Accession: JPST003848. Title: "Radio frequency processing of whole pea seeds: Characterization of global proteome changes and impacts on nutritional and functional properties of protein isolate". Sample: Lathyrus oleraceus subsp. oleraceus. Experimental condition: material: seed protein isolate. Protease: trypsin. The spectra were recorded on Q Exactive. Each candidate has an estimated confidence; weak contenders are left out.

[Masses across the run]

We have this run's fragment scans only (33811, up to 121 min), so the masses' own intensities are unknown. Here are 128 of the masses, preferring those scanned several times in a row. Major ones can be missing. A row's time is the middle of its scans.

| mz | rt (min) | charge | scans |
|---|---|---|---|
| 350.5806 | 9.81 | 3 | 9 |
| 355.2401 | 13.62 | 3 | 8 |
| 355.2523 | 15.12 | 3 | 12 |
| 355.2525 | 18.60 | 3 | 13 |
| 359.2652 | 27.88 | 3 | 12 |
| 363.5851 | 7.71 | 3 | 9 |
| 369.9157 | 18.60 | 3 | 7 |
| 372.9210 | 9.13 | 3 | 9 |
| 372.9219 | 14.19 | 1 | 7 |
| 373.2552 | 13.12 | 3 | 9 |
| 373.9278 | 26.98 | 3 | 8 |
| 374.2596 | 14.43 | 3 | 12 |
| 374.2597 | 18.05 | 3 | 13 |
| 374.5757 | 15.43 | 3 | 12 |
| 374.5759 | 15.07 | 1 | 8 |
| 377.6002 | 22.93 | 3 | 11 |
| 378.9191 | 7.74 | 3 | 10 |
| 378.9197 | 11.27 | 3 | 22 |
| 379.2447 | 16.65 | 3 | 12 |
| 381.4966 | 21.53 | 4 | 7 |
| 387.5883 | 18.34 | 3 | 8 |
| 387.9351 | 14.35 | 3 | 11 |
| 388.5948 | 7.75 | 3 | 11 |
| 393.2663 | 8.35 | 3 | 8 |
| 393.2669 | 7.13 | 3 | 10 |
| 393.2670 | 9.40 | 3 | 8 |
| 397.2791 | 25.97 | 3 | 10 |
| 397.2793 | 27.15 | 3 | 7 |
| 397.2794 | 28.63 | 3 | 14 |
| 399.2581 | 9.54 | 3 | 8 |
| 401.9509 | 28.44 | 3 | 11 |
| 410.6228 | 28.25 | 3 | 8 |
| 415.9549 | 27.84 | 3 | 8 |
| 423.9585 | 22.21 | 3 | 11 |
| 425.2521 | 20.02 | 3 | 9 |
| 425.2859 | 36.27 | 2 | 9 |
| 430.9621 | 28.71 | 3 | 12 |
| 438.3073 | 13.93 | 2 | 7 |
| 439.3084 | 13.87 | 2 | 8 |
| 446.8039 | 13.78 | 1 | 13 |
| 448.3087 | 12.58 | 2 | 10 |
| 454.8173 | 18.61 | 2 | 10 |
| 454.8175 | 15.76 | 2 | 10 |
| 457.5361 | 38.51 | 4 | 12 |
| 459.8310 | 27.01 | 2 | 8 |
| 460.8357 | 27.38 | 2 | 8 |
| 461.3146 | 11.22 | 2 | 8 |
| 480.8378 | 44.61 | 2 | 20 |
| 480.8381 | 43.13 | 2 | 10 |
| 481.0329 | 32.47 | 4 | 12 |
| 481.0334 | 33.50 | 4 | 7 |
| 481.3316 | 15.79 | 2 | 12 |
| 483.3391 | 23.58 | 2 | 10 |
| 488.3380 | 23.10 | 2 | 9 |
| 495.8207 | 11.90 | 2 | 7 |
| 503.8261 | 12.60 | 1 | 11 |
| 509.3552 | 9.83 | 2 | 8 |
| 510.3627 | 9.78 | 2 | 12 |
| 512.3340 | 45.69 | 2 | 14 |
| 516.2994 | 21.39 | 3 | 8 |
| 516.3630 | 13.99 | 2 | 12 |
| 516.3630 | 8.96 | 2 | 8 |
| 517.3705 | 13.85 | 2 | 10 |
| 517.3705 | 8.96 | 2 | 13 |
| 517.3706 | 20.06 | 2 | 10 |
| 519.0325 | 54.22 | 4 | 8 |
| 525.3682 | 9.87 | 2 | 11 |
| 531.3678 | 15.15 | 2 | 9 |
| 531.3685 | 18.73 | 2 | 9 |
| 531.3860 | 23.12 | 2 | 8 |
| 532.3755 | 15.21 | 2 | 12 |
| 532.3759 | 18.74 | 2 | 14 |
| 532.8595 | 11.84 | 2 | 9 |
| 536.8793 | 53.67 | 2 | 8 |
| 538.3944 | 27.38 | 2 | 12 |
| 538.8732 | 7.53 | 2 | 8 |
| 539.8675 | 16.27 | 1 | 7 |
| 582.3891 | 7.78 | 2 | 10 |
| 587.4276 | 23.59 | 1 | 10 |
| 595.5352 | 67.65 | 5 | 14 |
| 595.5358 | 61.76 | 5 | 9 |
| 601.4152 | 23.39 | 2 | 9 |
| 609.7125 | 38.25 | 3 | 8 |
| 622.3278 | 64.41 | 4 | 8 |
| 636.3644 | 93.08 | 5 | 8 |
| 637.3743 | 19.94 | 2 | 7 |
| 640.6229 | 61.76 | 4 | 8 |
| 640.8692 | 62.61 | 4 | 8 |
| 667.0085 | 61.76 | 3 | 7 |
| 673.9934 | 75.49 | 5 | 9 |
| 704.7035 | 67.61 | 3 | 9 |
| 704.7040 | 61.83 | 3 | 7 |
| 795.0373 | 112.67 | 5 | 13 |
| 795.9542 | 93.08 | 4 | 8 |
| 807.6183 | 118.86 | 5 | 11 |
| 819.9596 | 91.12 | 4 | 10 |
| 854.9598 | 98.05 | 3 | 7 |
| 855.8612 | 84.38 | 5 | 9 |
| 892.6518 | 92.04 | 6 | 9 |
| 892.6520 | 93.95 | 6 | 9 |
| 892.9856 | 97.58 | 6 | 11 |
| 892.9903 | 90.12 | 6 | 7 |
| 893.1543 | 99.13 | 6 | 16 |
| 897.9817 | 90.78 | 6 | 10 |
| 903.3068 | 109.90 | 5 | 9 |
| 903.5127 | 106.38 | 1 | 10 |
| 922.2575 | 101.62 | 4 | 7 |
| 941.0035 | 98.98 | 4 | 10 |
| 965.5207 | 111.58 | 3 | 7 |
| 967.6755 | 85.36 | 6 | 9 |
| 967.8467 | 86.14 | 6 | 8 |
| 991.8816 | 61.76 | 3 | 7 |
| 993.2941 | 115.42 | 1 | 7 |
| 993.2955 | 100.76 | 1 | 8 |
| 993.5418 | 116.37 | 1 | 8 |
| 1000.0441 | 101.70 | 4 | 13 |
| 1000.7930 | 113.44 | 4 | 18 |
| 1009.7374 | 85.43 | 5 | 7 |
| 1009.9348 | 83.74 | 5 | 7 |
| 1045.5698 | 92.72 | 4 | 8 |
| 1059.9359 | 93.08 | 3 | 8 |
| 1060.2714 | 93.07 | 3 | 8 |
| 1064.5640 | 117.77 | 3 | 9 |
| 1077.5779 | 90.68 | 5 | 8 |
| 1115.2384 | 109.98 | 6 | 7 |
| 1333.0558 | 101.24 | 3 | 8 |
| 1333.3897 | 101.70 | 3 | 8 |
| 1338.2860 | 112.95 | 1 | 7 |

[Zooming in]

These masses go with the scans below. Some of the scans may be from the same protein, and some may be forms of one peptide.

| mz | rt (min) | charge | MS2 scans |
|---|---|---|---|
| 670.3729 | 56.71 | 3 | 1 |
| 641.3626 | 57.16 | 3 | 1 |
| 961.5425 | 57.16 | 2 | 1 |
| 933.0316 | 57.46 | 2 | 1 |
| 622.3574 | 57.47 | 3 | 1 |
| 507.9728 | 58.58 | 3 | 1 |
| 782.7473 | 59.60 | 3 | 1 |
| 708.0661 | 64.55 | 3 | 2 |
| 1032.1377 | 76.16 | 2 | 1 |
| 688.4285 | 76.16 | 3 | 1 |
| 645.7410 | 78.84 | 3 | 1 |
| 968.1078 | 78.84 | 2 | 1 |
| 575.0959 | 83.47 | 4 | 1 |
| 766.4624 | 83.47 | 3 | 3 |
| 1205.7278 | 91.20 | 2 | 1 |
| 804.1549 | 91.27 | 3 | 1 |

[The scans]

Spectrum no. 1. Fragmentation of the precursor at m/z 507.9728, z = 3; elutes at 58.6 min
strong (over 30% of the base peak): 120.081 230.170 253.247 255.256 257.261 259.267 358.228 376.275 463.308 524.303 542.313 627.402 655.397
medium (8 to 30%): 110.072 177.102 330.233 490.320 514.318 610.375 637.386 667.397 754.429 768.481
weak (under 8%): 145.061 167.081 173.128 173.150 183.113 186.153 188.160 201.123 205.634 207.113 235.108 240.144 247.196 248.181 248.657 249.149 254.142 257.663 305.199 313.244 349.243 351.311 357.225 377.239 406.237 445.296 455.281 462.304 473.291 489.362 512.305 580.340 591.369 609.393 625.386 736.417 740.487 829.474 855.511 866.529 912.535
Sequences that fit:
#1 [+229.1629]-QPSLLSGFSK[+229.1629] (prob. 99%)
Source protein: Vicilin 47k (vc-2, D3VNE2)
Peak labels: 358.228 b1, 463.308 y2, 542.313 b3, 120.081 Imm-F, 655.397 b4, 230.170 tag ion, 524.303 b3-H2O, 376.275 y1, 627.402 a4, 754.429 y5, 330.233 a1, 667.397 y4, 610.375 y3, 514.318 a3, 637.386 b4-H2O, 768.481 b5, 455.281 b2, 912.535 b7, 855.511 b6, 740.487 a5, 183.113 internal SL-H2O, 201.123 internal SL, 736.417 y5-H2O, 173.128 internal SL-CO, 445.296 y2-H2O, 207.113 internal FS-CO, 145.061 internal SG, 235.108 internal FS

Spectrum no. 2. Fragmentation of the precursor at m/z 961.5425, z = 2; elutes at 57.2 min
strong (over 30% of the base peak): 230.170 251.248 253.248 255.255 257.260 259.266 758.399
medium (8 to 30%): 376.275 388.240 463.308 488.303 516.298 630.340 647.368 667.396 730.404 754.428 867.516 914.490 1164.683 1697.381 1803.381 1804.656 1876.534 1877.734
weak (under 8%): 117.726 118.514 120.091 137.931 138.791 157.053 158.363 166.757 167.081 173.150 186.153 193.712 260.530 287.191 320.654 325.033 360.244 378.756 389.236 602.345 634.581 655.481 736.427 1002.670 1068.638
Compared with scan 1, this peptide measures about 400.17 Da heavier. The peaks in common include that scan's y1, y2, y4 and y5. Shifted by that mass: scan 1's b1 to 758.399 (b5 here).
Sequences that fit:
#1 [+229.1629]-GTQNQPSLLSGFSK[+229.1629] (prob. 99%)
Source protein: Vicilin 47k (vc-2, D3VNE2)
Peak labels: 230.170 tag ion, 758.399 b5, 630.340 b4, 1164.683 y9, 516.298 b3, 730.404 a5, 667.396 y4, 754.428 y5, 388.240 b2, 463.308 y2, 376.275 y1, 867.516 y6, 488.303 a3, 287.191 b1, 360.244 a2, 602.345 a4

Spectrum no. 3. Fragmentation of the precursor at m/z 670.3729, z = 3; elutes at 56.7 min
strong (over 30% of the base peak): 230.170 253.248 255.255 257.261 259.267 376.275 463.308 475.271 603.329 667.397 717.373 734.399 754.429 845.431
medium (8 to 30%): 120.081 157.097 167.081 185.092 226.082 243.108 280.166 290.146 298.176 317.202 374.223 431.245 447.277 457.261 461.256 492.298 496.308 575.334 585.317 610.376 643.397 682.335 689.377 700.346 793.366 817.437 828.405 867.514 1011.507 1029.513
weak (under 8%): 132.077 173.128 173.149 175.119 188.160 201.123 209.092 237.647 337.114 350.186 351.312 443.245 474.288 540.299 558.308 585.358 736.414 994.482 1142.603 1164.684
Against scan 2, the neutral mass is about 87.03 Da heavier. Recurring here: that scan's y1, y2, y4, y5, y6 and y9. Shifted by that mass: scan 2's b1 to 374.223 (b2 here), b2 to 475.271 (b3 here), b3 to 603.329 (b4 here), b4 to 717.373 (b5 here), b5 to 845.431 (b6 here).
Sequences that fit:
#1 [+229.1629]-SGTQNQPSLLSGFSK[+229.1629] (prob. 99%)
Source protein: Vicilin 47k (vc-2, D3VNE2)
Peak labels: 845.431 b6, 754.429 y5, 717.373 b5, 603.329 b4, 230.170 tag ion, 463.308 y2, 475.271 b3, 667.397 y4, 376.275 y1, 817.437 a6, 167.081 internal PS-H2O, 374.223 b2, 867.514 y6, 457.261 b3-H2O, 610.376 y3, 700.346 b5-NH3, 185.092 internal PS, 828.405 b6-NH3, 585.317 b4-H2O, 120.081 Imm-F, 447.277 a3, 280.166 internal PSL-H2O, 317.202 b1, 689.377 a5, 575.334 a4, 1029.513 b8, 243.108 internal QN, 157.097 internal PS-CO, 1011.507 b8-H2O, 298.176 internal PSL, 1164.684 y9, 1142.603 b9, 201.123 internal SL, 736.414 y5-H2O, 173.128 internal SL-CO

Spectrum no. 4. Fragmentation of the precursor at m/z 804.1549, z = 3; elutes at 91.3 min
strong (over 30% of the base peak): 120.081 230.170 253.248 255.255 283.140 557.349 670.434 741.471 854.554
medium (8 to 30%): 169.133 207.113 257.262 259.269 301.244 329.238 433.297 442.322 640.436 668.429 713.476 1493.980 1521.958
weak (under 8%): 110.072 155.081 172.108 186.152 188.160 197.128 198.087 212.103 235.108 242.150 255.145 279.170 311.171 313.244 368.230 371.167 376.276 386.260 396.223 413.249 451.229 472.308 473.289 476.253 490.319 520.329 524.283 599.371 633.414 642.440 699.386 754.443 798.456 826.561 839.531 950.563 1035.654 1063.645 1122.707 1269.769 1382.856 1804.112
Sequences that fit:
#1 [+229.1629]-VLDLAIPVNK[+229.1629]PGQLQSFL (prob. 99%)
Source protein: Vicilin 47k (vc-2, D3VNE2)
Peak labels: 741.471 b5, 230.170 tag ion, 557.349 b3, 670.434 b4, 854.554 b6, 120.081 Imm-F, 283.140 internal PGQ, 329.238 b1, 668.429 internal PVNK[+229.1629], 207.113 internal SF-CO, 301.244 a1, 442.322 b2, 713.476 a5, 169.133 internal PV-CO, 472.308 internal NK[+229.1629], 235.108 internal SF, 197.128 internal PV, 396.223 internal PGQL, 279.170 y2, 311.171 internal PVN, 642.440 a4, 242.150 internal QL, 826.561 a6, 1804.112 b13, 524.283 internal PGQLQ, 476.253 y4-H2O, 155.081 internal PG

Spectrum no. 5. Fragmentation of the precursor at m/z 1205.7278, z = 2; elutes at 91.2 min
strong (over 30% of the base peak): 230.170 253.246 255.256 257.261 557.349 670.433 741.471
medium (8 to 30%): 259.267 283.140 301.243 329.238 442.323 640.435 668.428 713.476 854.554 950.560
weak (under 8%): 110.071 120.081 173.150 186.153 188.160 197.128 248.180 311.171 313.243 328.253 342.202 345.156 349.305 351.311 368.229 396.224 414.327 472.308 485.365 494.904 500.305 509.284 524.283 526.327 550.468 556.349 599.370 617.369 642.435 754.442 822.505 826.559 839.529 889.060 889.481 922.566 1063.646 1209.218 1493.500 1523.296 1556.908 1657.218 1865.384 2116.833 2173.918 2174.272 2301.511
The same neutral mass as scan 4, at another charge and at about the same time. The peaks in common include scan 4's b1, b2, b3, b4, b5 and b6.
Sequences that fit:
#1 [+229.1629]-VLDLAIPVNK[+229.1629]PGQLQSFL (prob. 80%)
Source protein: Vicilin 47k (vc-2, D3VNE2), if the peptide is right
Peak labels: 557.349 b3, 230.170 tag ion, 741.471 b5, 670.433 b4, 329.238 b1, 301.243 a1, 854.554 b6, 668.428 internal PVNK[+229.1629], 442.323 b2, 283.140 internal PGQ, 713.476 a5, 826.559 a6, 396.224 internal PGQL, 472.308 internal NK[+229.1629], 642.435 a4, 1556.908 y12, 524.283 internal PGQLQ, 822.505 internal PVNK[+229.1629]PG, 889.481 y8, 414.327 a2, 120.081 Imm-F, 342.202 internal LDL, 197.128 internal PV, 311.171 internal PVN

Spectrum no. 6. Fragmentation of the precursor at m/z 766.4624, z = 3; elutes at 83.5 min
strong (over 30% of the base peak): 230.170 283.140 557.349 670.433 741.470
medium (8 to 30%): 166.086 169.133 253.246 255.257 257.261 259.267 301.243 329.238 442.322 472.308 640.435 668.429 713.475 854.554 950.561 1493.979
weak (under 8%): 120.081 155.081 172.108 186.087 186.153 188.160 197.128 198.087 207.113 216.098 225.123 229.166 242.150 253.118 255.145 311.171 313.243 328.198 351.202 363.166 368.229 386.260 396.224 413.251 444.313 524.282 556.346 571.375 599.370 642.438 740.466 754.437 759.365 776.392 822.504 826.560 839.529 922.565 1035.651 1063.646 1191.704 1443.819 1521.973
Compared with scan 4, the neutral mass is about 113.08 Da lighter. Recurring here: scan 4's b1, b2, b3, b4, b5 and b6. Shifted by that mass: scan 4's y2 to 166.086 (y1 here).
Sequences that fit:
#1 [+229.1629]-VLDLAIPVNK[+229.1629]PGQLQSF (prob. 99%)
Source protein: Vicilin 47k (vc-2, D3VNE2)
Peak labels: 741.470 b5, 557.349 b3, 230.170 tag ion, 670.433 b4, 283.140 internal PGQ, 854.554 b6, 668.429 internal PVNK[+229.1629], 329.238 b1, 166.086 y1, 472.308 internal NK[+229.1629], 301.243 a1, 169.133 internal PV-CO, 713.475 a5, 442.322 b2, 1493.979 a10, 396.224 internal PGQL, 776.392 y7, 120.081 Imm-F, 197.128 internal PV, 1521.973 b10, 253.118 y2, 826.560 a6, 242.150 internal QL, 311.171 internal PVN, 363.166 y3-H2O, 642.438 a4, 524.282 internal PGQLQ, 186.087 internal GQ, 444.313 internal NK[+229.1629]-CO, 571.375 internal VNK[+229.1629], 155.081 internal PG, 198.087 internal QS-H2O, 822.504 internal PVNK[+229.1629]PG, 1443.819 y11, 216.098 internal QS, 759.365 y7-NH3

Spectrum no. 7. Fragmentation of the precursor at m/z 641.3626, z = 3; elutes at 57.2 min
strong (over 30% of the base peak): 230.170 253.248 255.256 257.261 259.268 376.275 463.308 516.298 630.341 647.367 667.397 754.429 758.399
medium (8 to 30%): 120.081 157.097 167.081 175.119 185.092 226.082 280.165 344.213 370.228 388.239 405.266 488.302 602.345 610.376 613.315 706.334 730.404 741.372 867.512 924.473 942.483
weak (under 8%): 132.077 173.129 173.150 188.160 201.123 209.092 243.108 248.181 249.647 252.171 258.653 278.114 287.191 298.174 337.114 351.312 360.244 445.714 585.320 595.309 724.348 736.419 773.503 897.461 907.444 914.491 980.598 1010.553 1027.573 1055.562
Same neutral mass as scan 2, in a different charge state and at about the same time. Shared peaks include that scan's b3, b4, b5, y1, y2, y4, y5 and y6.
Sequences that fit:
#1 [+229.1629]-GTQNQPSLLSGFSK[+229.1629] (prob. 99%)
Source protein: Vicilin 47k (vc-2, D3VNE2)
Peak labels: 758.399 b5, 630.341 b4, 516.298 b3, 754.429 y5, 230.170 tag ion, 463.308 y2, 667.397 y4, 376.275 y1, 388.239 b2, 730.404 a5, 924.473 b7-H2O, 167.081 internal PS-H2O, 942.483 b7, 610.376 y3, 120.081 Imm-F, 867.512 y6, 488.302 a3, 613.315 b4-NH3, 280.165 internal PSL-H2O, 741.372 b5-NH3, 185.092 internal PS, 602.345 a4, 370.228 b2-H2O, 157.097 internal PS-CO, 1027.573 a8, 1055.562 b8, 287.191 b1, 298.174 internal PSL, 914.491 a7, 243.108 internal QN, 360.244 a2, 736.419 y5-H2O, 201.123 internal SL, 980.598 y7, 173.129 internal SL-CO

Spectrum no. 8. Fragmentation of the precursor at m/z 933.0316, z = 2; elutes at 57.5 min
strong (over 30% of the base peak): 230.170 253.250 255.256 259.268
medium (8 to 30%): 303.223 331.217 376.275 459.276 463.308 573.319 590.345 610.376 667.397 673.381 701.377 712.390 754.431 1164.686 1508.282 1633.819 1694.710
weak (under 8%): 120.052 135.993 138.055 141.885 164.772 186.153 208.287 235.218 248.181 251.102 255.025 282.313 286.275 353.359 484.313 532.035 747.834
Compared with scan 7, this peptide measures about 57.02 Da lighter. The peaks in common include that scan's y1, y2, y3, y4 and y5. Shifted by that mass: scan 7's b2 to 331.217 (b1 here), b3 to 459.276 (b2 here), b4 to 573.319 (b3 here), b5 to 701.377 (b4 here).
Sequences that fit:
#1 [+229.1629]-TQNQPSLLSGFSK[+229.1629] (prob. 99%)
Source protein: Vicilin 47k (vc-2, D3VNE2)
Peak labels: 230.170 tag ion, 701.377 b4, 573.319 b3, 754.431 y5, 667.397 y4, 673.381 a4, 331.217 b1, 376.275 y1, 1164.686 y9, 463.308 y2, 610.376 y3, 303.223 a1, 459.276 b2

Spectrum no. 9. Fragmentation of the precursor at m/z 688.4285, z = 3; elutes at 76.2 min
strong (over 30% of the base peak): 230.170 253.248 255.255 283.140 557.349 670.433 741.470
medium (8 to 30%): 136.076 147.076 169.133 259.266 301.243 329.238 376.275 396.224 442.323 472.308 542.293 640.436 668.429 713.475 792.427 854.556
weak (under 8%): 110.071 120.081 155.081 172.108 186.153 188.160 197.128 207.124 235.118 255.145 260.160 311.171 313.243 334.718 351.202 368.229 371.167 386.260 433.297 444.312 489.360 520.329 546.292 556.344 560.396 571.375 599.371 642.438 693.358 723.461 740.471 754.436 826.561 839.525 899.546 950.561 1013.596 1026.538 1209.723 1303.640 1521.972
Relative to scan 6, this peptide measures about 234.10 Da lighter. The peaks in common include scan 6's b1, b2, b3, b4, b5, b6 and b10. Moved by the same mass: scan 6's y7 to 542.293 (y5 here), y11 to 1209.723 (y9 here).
Sequences that fit:
#1 [+229.1629]-VLDLAIPVNK[+229.1629]PGQLQ (prob. 99%)
Source protein: Vicilin 47k (vc-2, D3VNE2)
Peak labels: 557.349 b3, 741.470 b5, 230.170 tag ion, 670.433 b4, 283.140 internal PGQ, 854.556 b6, 329.238 b1, 668.429 internal PVNK[+229.1629], 169.133 internal PV-CO, 542.293 y5, 472.308 internal NK[+229.1629], 147.076 y1, 301.243 a1, 396.224 internal PGQL, 713.475 a5, 442.323 b2, 197.128 internal PV, 260.160 y2, 642.438 a4, 1013.596 y7, 1209.723 y9, 311.171 internal PVN, 899.546 y6, 723.461 b5-H2O, 444.312 internal NK[+229.1629]-CO, 826.561 a6, 1521.972 b10, 155.081 internal PG, 571.375 internal VNK[+229.1629]

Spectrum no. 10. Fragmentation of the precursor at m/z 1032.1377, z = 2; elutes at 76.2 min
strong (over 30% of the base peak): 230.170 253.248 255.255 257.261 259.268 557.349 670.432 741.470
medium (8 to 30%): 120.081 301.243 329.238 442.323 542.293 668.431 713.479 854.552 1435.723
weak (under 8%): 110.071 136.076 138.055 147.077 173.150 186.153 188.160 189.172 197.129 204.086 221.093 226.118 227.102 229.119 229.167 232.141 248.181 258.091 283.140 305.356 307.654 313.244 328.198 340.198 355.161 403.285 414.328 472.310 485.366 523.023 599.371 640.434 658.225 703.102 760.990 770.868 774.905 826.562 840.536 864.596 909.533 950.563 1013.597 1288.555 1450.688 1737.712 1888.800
The same neutral mass as scan 9, in a different charge state and at about the same time. The peaks in common include that scan's b2, b3, b4, b5, b6, y1, y5 and y7.
Sequences that fit:
#1 [+229.1629]-VLDLAIPVNK[+229.1629]PGQLQ (prob. 99%)
Source protein: Vicilin 47k (vc-2, D3VNE2)
Peak labels: 230.170 tag ion, 557.349 b3, 741.470 b5, 670.432 b4, 329.238 b1, 301.243 a1, 668.431 internal PVNK[+229.1629], 854.552 b6, 442.323 b2, 542.293 y5, 713.479 a5, 283.140 internal PGQ, 1013.597 y7, 826.562 a6, 147.077 y1, 414.328 a2

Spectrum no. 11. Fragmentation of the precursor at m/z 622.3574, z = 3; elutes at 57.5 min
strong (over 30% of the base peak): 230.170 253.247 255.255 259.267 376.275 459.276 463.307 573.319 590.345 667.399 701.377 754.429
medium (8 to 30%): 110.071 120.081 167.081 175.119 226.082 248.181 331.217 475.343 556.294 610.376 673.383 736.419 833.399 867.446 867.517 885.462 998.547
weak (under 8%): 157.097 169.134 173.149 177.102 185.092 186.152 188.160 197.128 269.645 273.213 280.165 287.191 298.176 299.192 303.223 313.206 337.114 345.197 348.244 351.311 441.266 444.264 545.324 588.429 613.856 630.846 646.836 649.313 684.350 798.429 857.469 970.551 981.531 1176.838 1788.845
Same neutral mass as scan 8, at another charge and at about the same time. Recurring here: that scan's b2, b3, b4, y1, y2, y3, y4 and y5.
Sequences that fit:
#1 [+229.1629]-TQNQPSLLSGFSK[+229.1629] (prob. 99%)
Source protein: Vicilin 47k (vc-2, D3VNE2)
Peak labels: 701.377 b4, 230.170 tag ion, 573.319 b3, 463.307 y2, 376.275 y1, 754.429 y5, 459.276 b2, 667.399 y4, 867.446 b6-H2O, 673.383 a4, 120.081 Imm-F, 885.462 b6, 331.217 b1, 610.376 y3, 167.081 internal PS-H2O, 556.294 b3-NH3, 998.547 b7, 736.419 y5-H2O, 867.517 y6, 970.551 a7, 545.324 a3, 185.092 internal PS, 280.165 internal PSL-H2O, 857.469 a6, 157.097 internal PS-CO, 684.350 b4-NH3, 298.176 internal PSL, 441.266 b2-H2O, 798.429 b5, 303.223 a1

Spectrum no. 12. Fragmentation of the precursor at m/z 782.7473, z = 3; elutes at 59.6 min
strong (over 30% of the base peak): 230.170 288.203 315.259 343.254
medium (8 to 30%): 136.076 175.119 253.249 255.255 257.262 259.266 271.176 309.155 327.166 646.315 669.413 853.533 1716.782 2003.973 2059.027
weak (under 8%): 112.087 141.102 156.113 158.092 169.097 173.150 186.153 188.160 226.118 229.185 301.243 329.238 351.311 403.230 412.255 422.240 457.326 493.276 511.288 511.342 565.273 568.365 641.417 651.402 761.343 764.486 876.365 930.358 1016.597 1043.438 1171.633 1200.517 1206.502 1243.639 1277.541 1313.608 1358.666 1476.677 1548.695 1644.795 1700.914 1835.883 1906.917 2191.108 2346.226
Sequences that fit:
#1 [+229.1629]-LPAGTIAYLANRDDNEDLR (prob. 99%)
Source protein: Vicilin 47k (vc-2, D3VNE2)
Peak labels: 230.170 tag ion, 288.203 y2, 343.254 b1, 315.259 a1, 175.119 y1, 2003.973 y18, 669.413 b5, 646.315 y5, 853.533 b7, 136.076 Imm-Y, 2059.027 b17, 271.176 y2-NH3, 327.166 internal PAGT, 651.402 b5-H2O, 141.102 internal PA-CO, 761.343 y6, 226.118 internal PAG, 158.092 y1-NH3, 169.097 internal PA, 1700.914 b14, 1200.517 y10-NH3, 568.365 b4, 403.230 y3, 2346.226 prec, 1016.597 b8, 1476.677 y12-NH3, 1313.608 y11-NH3, 511.288 internal PAGTIA, 641.417 a5, 1835.883 y16, 511.342 b3, 112.087 Imm-R-NH3, 764.486 b6-H2O, 876.365 y7, 1906.917 y17

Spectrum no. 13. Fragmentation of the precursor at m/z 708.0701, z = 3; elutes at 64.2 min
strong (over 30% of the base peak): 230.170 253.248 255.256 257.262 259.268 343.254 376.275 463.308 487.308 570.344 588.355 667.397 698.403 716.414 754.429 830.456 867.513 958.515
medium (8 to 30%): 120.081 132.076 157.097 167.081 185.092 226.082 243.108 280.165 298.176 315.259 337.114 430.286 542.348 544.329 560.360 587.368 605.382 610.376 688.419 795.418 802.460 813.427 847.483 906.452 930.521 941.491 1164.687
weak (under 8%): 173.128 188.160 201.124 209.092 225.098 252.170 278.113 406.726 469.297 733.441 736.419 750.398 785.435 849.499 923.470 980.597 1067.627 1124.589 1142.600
Against scan 3, the neutral mass is about 113.09 Da heavier. Recurring here: that scan's y1, y2, y3, y4, y5, y6 and y9. Moved by the same mass: that scan's b1 to 430.286 (b2 here), b2 to 487.308 (b3 here), b3 to 588.355 (b4 here), b4 to 716.414 (b5 here), b5 to 830.456 (b6 here).
Sequences that fit:
#1 [+229.1629]-LSGTQNQPSLLSGFSK[+229.1629] (prob. 99%)
Source protein: Vicilin 47k (vc-2, D3VNE2)
Peak labels: 754.429 y5, 716.414 b5, 958.515 b7, 830.456 b6, 230.170 tag ion, 588.355 b4, 667.397 y4, 463.308 y2, 570.344 b4-H2O, 376.275 y1, 487.308 b3, 867.513 y6, 343.254 b1, 698.403 b5-H2O, 610.376 y3, 167.081 internal PS-H2O, 430.286 b2, 560.360 a4, 688.419 a5, 930.521 a7, 280.165 internal PSL-H2O, 185.092 internal PS, 813.427 b6-NH3, 243.108 internal QN, 1164.687 y9, 315.259 a1, 120.081 Imm-F, 298.176 internal PSL, 157.097 internal PS-CO, 941.491 b7-NH3, 802.460 a6, 980.597 y7, 736.419 y5-H2O, 1124.589 b9-H2O, 201.124 internal SL, 849.499 y6-H2O, 1142.600 b9, 1067.627 y8, 173.128 internal SL-CO, 469.297 b3-H2O

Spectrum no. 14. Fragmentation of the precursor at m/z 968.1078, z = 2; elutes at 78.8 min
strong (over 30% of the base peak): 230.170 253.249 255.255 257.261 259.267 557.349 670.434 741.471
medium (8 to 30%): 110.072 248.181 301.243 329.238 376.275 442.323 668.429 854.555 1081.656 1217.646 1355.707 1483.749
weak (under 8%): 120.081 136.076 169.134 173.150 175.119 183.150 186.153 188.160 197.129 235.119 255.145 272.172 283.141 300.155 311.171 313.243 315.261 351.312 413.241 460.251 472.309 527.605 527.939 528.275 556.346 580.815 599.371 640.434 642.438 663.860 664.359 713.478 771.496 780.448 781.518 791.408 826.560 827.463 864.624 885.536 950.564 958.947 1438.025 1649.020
Compared with scan 10, the neutral mass is about 128.06 Da lighter. Recurring here: scan 10's b1, b2, b3, b4, b5 and b6. Shifted by that mass: scan 10's y7 to 885.536 (y6 here).
Sequences that fit:
#1 [+229.1629]-VLDLAIPVNK[+229.1629]PGQL (prob. 98%)
Source protein: Vicilin 47k (vc-2, D3VNE2)
Peak labels: 230.170 tag ion, 557.349 b3, 741.471 b5, 670.434 b4, 329.238 b1, 301.243 a1, 854.555 b6, 668.429 internal PVNK[+229.1629], 1081.656 y8, 442.323 b2, 713.478 a5, 283.141 internal PGQ, 771.496 y5, 885.536 y6, 826.560 a6, 642.438 a4, 413.241 internal LDLA, 300.155 y3-NH3, 311.171 internal PVN

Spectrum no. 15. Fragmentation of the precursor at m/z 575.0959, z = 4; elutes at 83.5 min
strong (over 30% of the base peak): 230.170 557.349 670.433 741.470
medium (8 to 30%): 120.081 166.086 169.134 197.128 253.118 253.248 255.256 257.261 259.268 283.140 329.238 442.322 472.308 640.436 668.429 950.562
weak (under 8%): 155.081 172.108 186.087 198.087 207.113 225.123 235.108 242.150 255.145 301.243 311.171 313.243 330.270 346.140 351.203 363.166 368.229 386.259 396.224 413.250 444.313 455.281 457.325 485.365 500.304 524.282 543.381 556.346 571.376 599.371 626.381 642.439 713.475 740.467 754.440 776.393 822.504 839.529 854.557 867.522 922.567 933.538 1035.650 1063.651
The same neutral mass as scan 6, in a different charge state and at about the same time. The peaks in common include scan 6's b2, b3, b4, b5, b6, y1, y2 and y7.
Sequences that fit:
#1 [+229.1629]-VLDLAIPVNK[+229.1629]PGQLQSF (prob. 99%)
Source protein: Vicilin 47k (vc-2, D3VNE2)
Peak labels: 557.349 b3, 741.470 b5, 670.433 b4, 230.170 tag ion, 668.429 internal PVNK[+229.1629], 283.140 internal PGQ, 166.086 y1, 120.081 Imm-F, 169.134 internal PV-CO, 472.308 internal NK[+229.1629], 329.238 b1, 253.118 y2, 197.128 internal PV, 442.322 b2, 301.243 a1, 713.475 a5, 396.224 internal PGQL, 642.439 a4, 854.557 b6, 822.504 internal PVNK[+229.1629]PG, 571.376 internal VNK[+229.1629], 311.171 internal PVN, 242.150 internal QL, 444.313 internal NK[+229.1629]-CO, 363.166 y3-H2O, 155.081 internal PG, 524.282 internal PGQLQ, 186.087 internal GQ, 235.108 y2-H2O, 776.393 y7, 626.381 internal NK[+229.1629]PG

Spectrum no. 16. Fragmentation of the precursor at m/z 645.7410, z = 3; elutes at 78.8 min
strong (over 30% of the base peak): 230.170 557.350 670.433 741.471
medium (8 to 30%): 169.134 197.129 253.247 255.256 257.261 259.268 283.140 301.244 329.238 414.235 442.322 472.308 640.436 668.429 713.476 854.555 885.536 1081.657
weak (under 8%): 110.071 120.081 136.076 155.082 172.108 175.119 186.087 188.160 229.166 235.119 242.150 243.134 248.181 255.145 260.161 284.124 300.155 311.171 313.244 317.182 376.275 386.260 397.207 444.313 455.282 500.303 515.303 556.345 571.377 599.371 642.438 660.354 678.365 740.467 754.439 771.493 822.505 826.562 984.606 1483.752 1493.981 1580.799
The same neutral mass as scan 14, at another charge and at about the same time. Shared peaks include that scan's b2, b3, b4, b5, b6, y5, y6 and y8.
Sequences that fit:
#1 [+229.1629]-VLDLAIPVNK[+229.1629]PGQL (prob. 99%)
Source protein: Vicilin 47k (vc-2, D3VNE2)
Peak labels: 557.350 b3, 741.471 b5, 230.170 tag ion, 670.433 b4, 668.429 internal PVNK[+229.1629], 329.238 b1, 169.134 internal PV-CO, 472.308 internal NK[+229.1629], 283.140 internal PGQ, 414.235 y4, 854.555 b6, 301.244 a1, 885.536 y6, 1081.657 y8, 713.476 a5, 442.322 b2, 197.129 internal PV, 243.134 y2-NH3, 771.493 y5, 242.150 y2-H2O, 642.438 a4, 186.087 internal GQ, 571.377 internal VNK[+229.1629], 311.171 internal PVN, 984.606 y7, 444.313 internal NK[+229.1629]-CO, 397.207 y4-NH3, 317.182 y3, 155.082 internal PG, 300.155 y3-NH3, 826.562 a6, 260.161 y2, 822.505 internal PVNK[+229.1629]PG

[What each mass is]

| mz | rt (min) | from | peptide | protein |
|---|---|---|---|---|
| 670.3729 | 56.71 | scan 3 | [+229.1629]-SGTQNQPSLLSGFSK[+229.1629] | vc-2 |
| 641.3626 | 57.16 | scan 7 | [+229.1629]-GTQNQPSLLSGFSK[+229.1629] | vc-2 |
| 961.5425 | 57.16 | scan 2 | [+229.1629]-GTQNQPSLLSGFSK[+229.1629] | vc-2 |
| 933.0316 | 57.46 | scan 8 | [+229.1629]-TQNQPSLLSGFSK[+229.1629] | vc-2 |
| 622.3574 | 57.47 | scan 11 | [+229.1629]-TQNQPSLLSGFSK[+229.1629] | vc-2 |
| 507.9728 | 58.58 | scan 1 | [+229.1629]-QPSLLSGFSK[+229.1629] | vc-2 |
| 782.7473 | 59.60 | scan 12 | [+229.1629]-LPAGTIAYLANRDDNEDLR | vc-2 |
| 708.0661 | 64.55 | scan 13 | [+229.1629]-LSGTQNQPSLLSGFSK[+229.1629] | vc-2 |
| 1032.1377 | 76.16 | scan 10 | [+229.1629]-VLDLAIPVNK[+229.1629]PGQLQ | vc-2 |
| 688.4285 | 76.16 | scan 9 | [+229.1629]-VLDLAIPVNK[+229.1629]PGQLQ | vc-2 |
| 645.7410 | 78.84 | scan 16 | [+229.1629]-VLDLAIPVNK[+229.1629]PGQL | vc-2 |
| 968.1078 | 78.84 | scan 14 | [+229.1629]-VLDLAIPVNK[+229.1629]PGQL | vc-2 |
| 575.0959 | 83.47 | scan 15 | [+229.1629]-VLDLAIPVNK[+229.1629]PGQLQSF | vc-2 |
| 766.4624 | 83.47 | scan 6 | [+229.1629]-VLDLAIPVNK[+229.1629]PGQLQSF | vc-2 |
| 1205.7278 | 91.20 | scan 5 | [+229.1629]-VLDLAIPVNK[+229.1629]PGQLQSFL (uncertain) | vc-2, if the peptide is right |
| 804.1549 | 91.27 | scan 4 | [+229.1629]-VLDLAIPVNK[+229.1629]PGQLQSFL | vc-2 |

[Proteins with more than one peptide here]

- Scans 1, 2, 3, 4, 6, 7, 8, 9, 10, 11, 12, 13, 14, 15 and 16: 10 peptides of Vicilin 47k (vc-2, D3VNE2). These scans cover residues 123-175 of its 438 residues. Scan 5 may belong here too.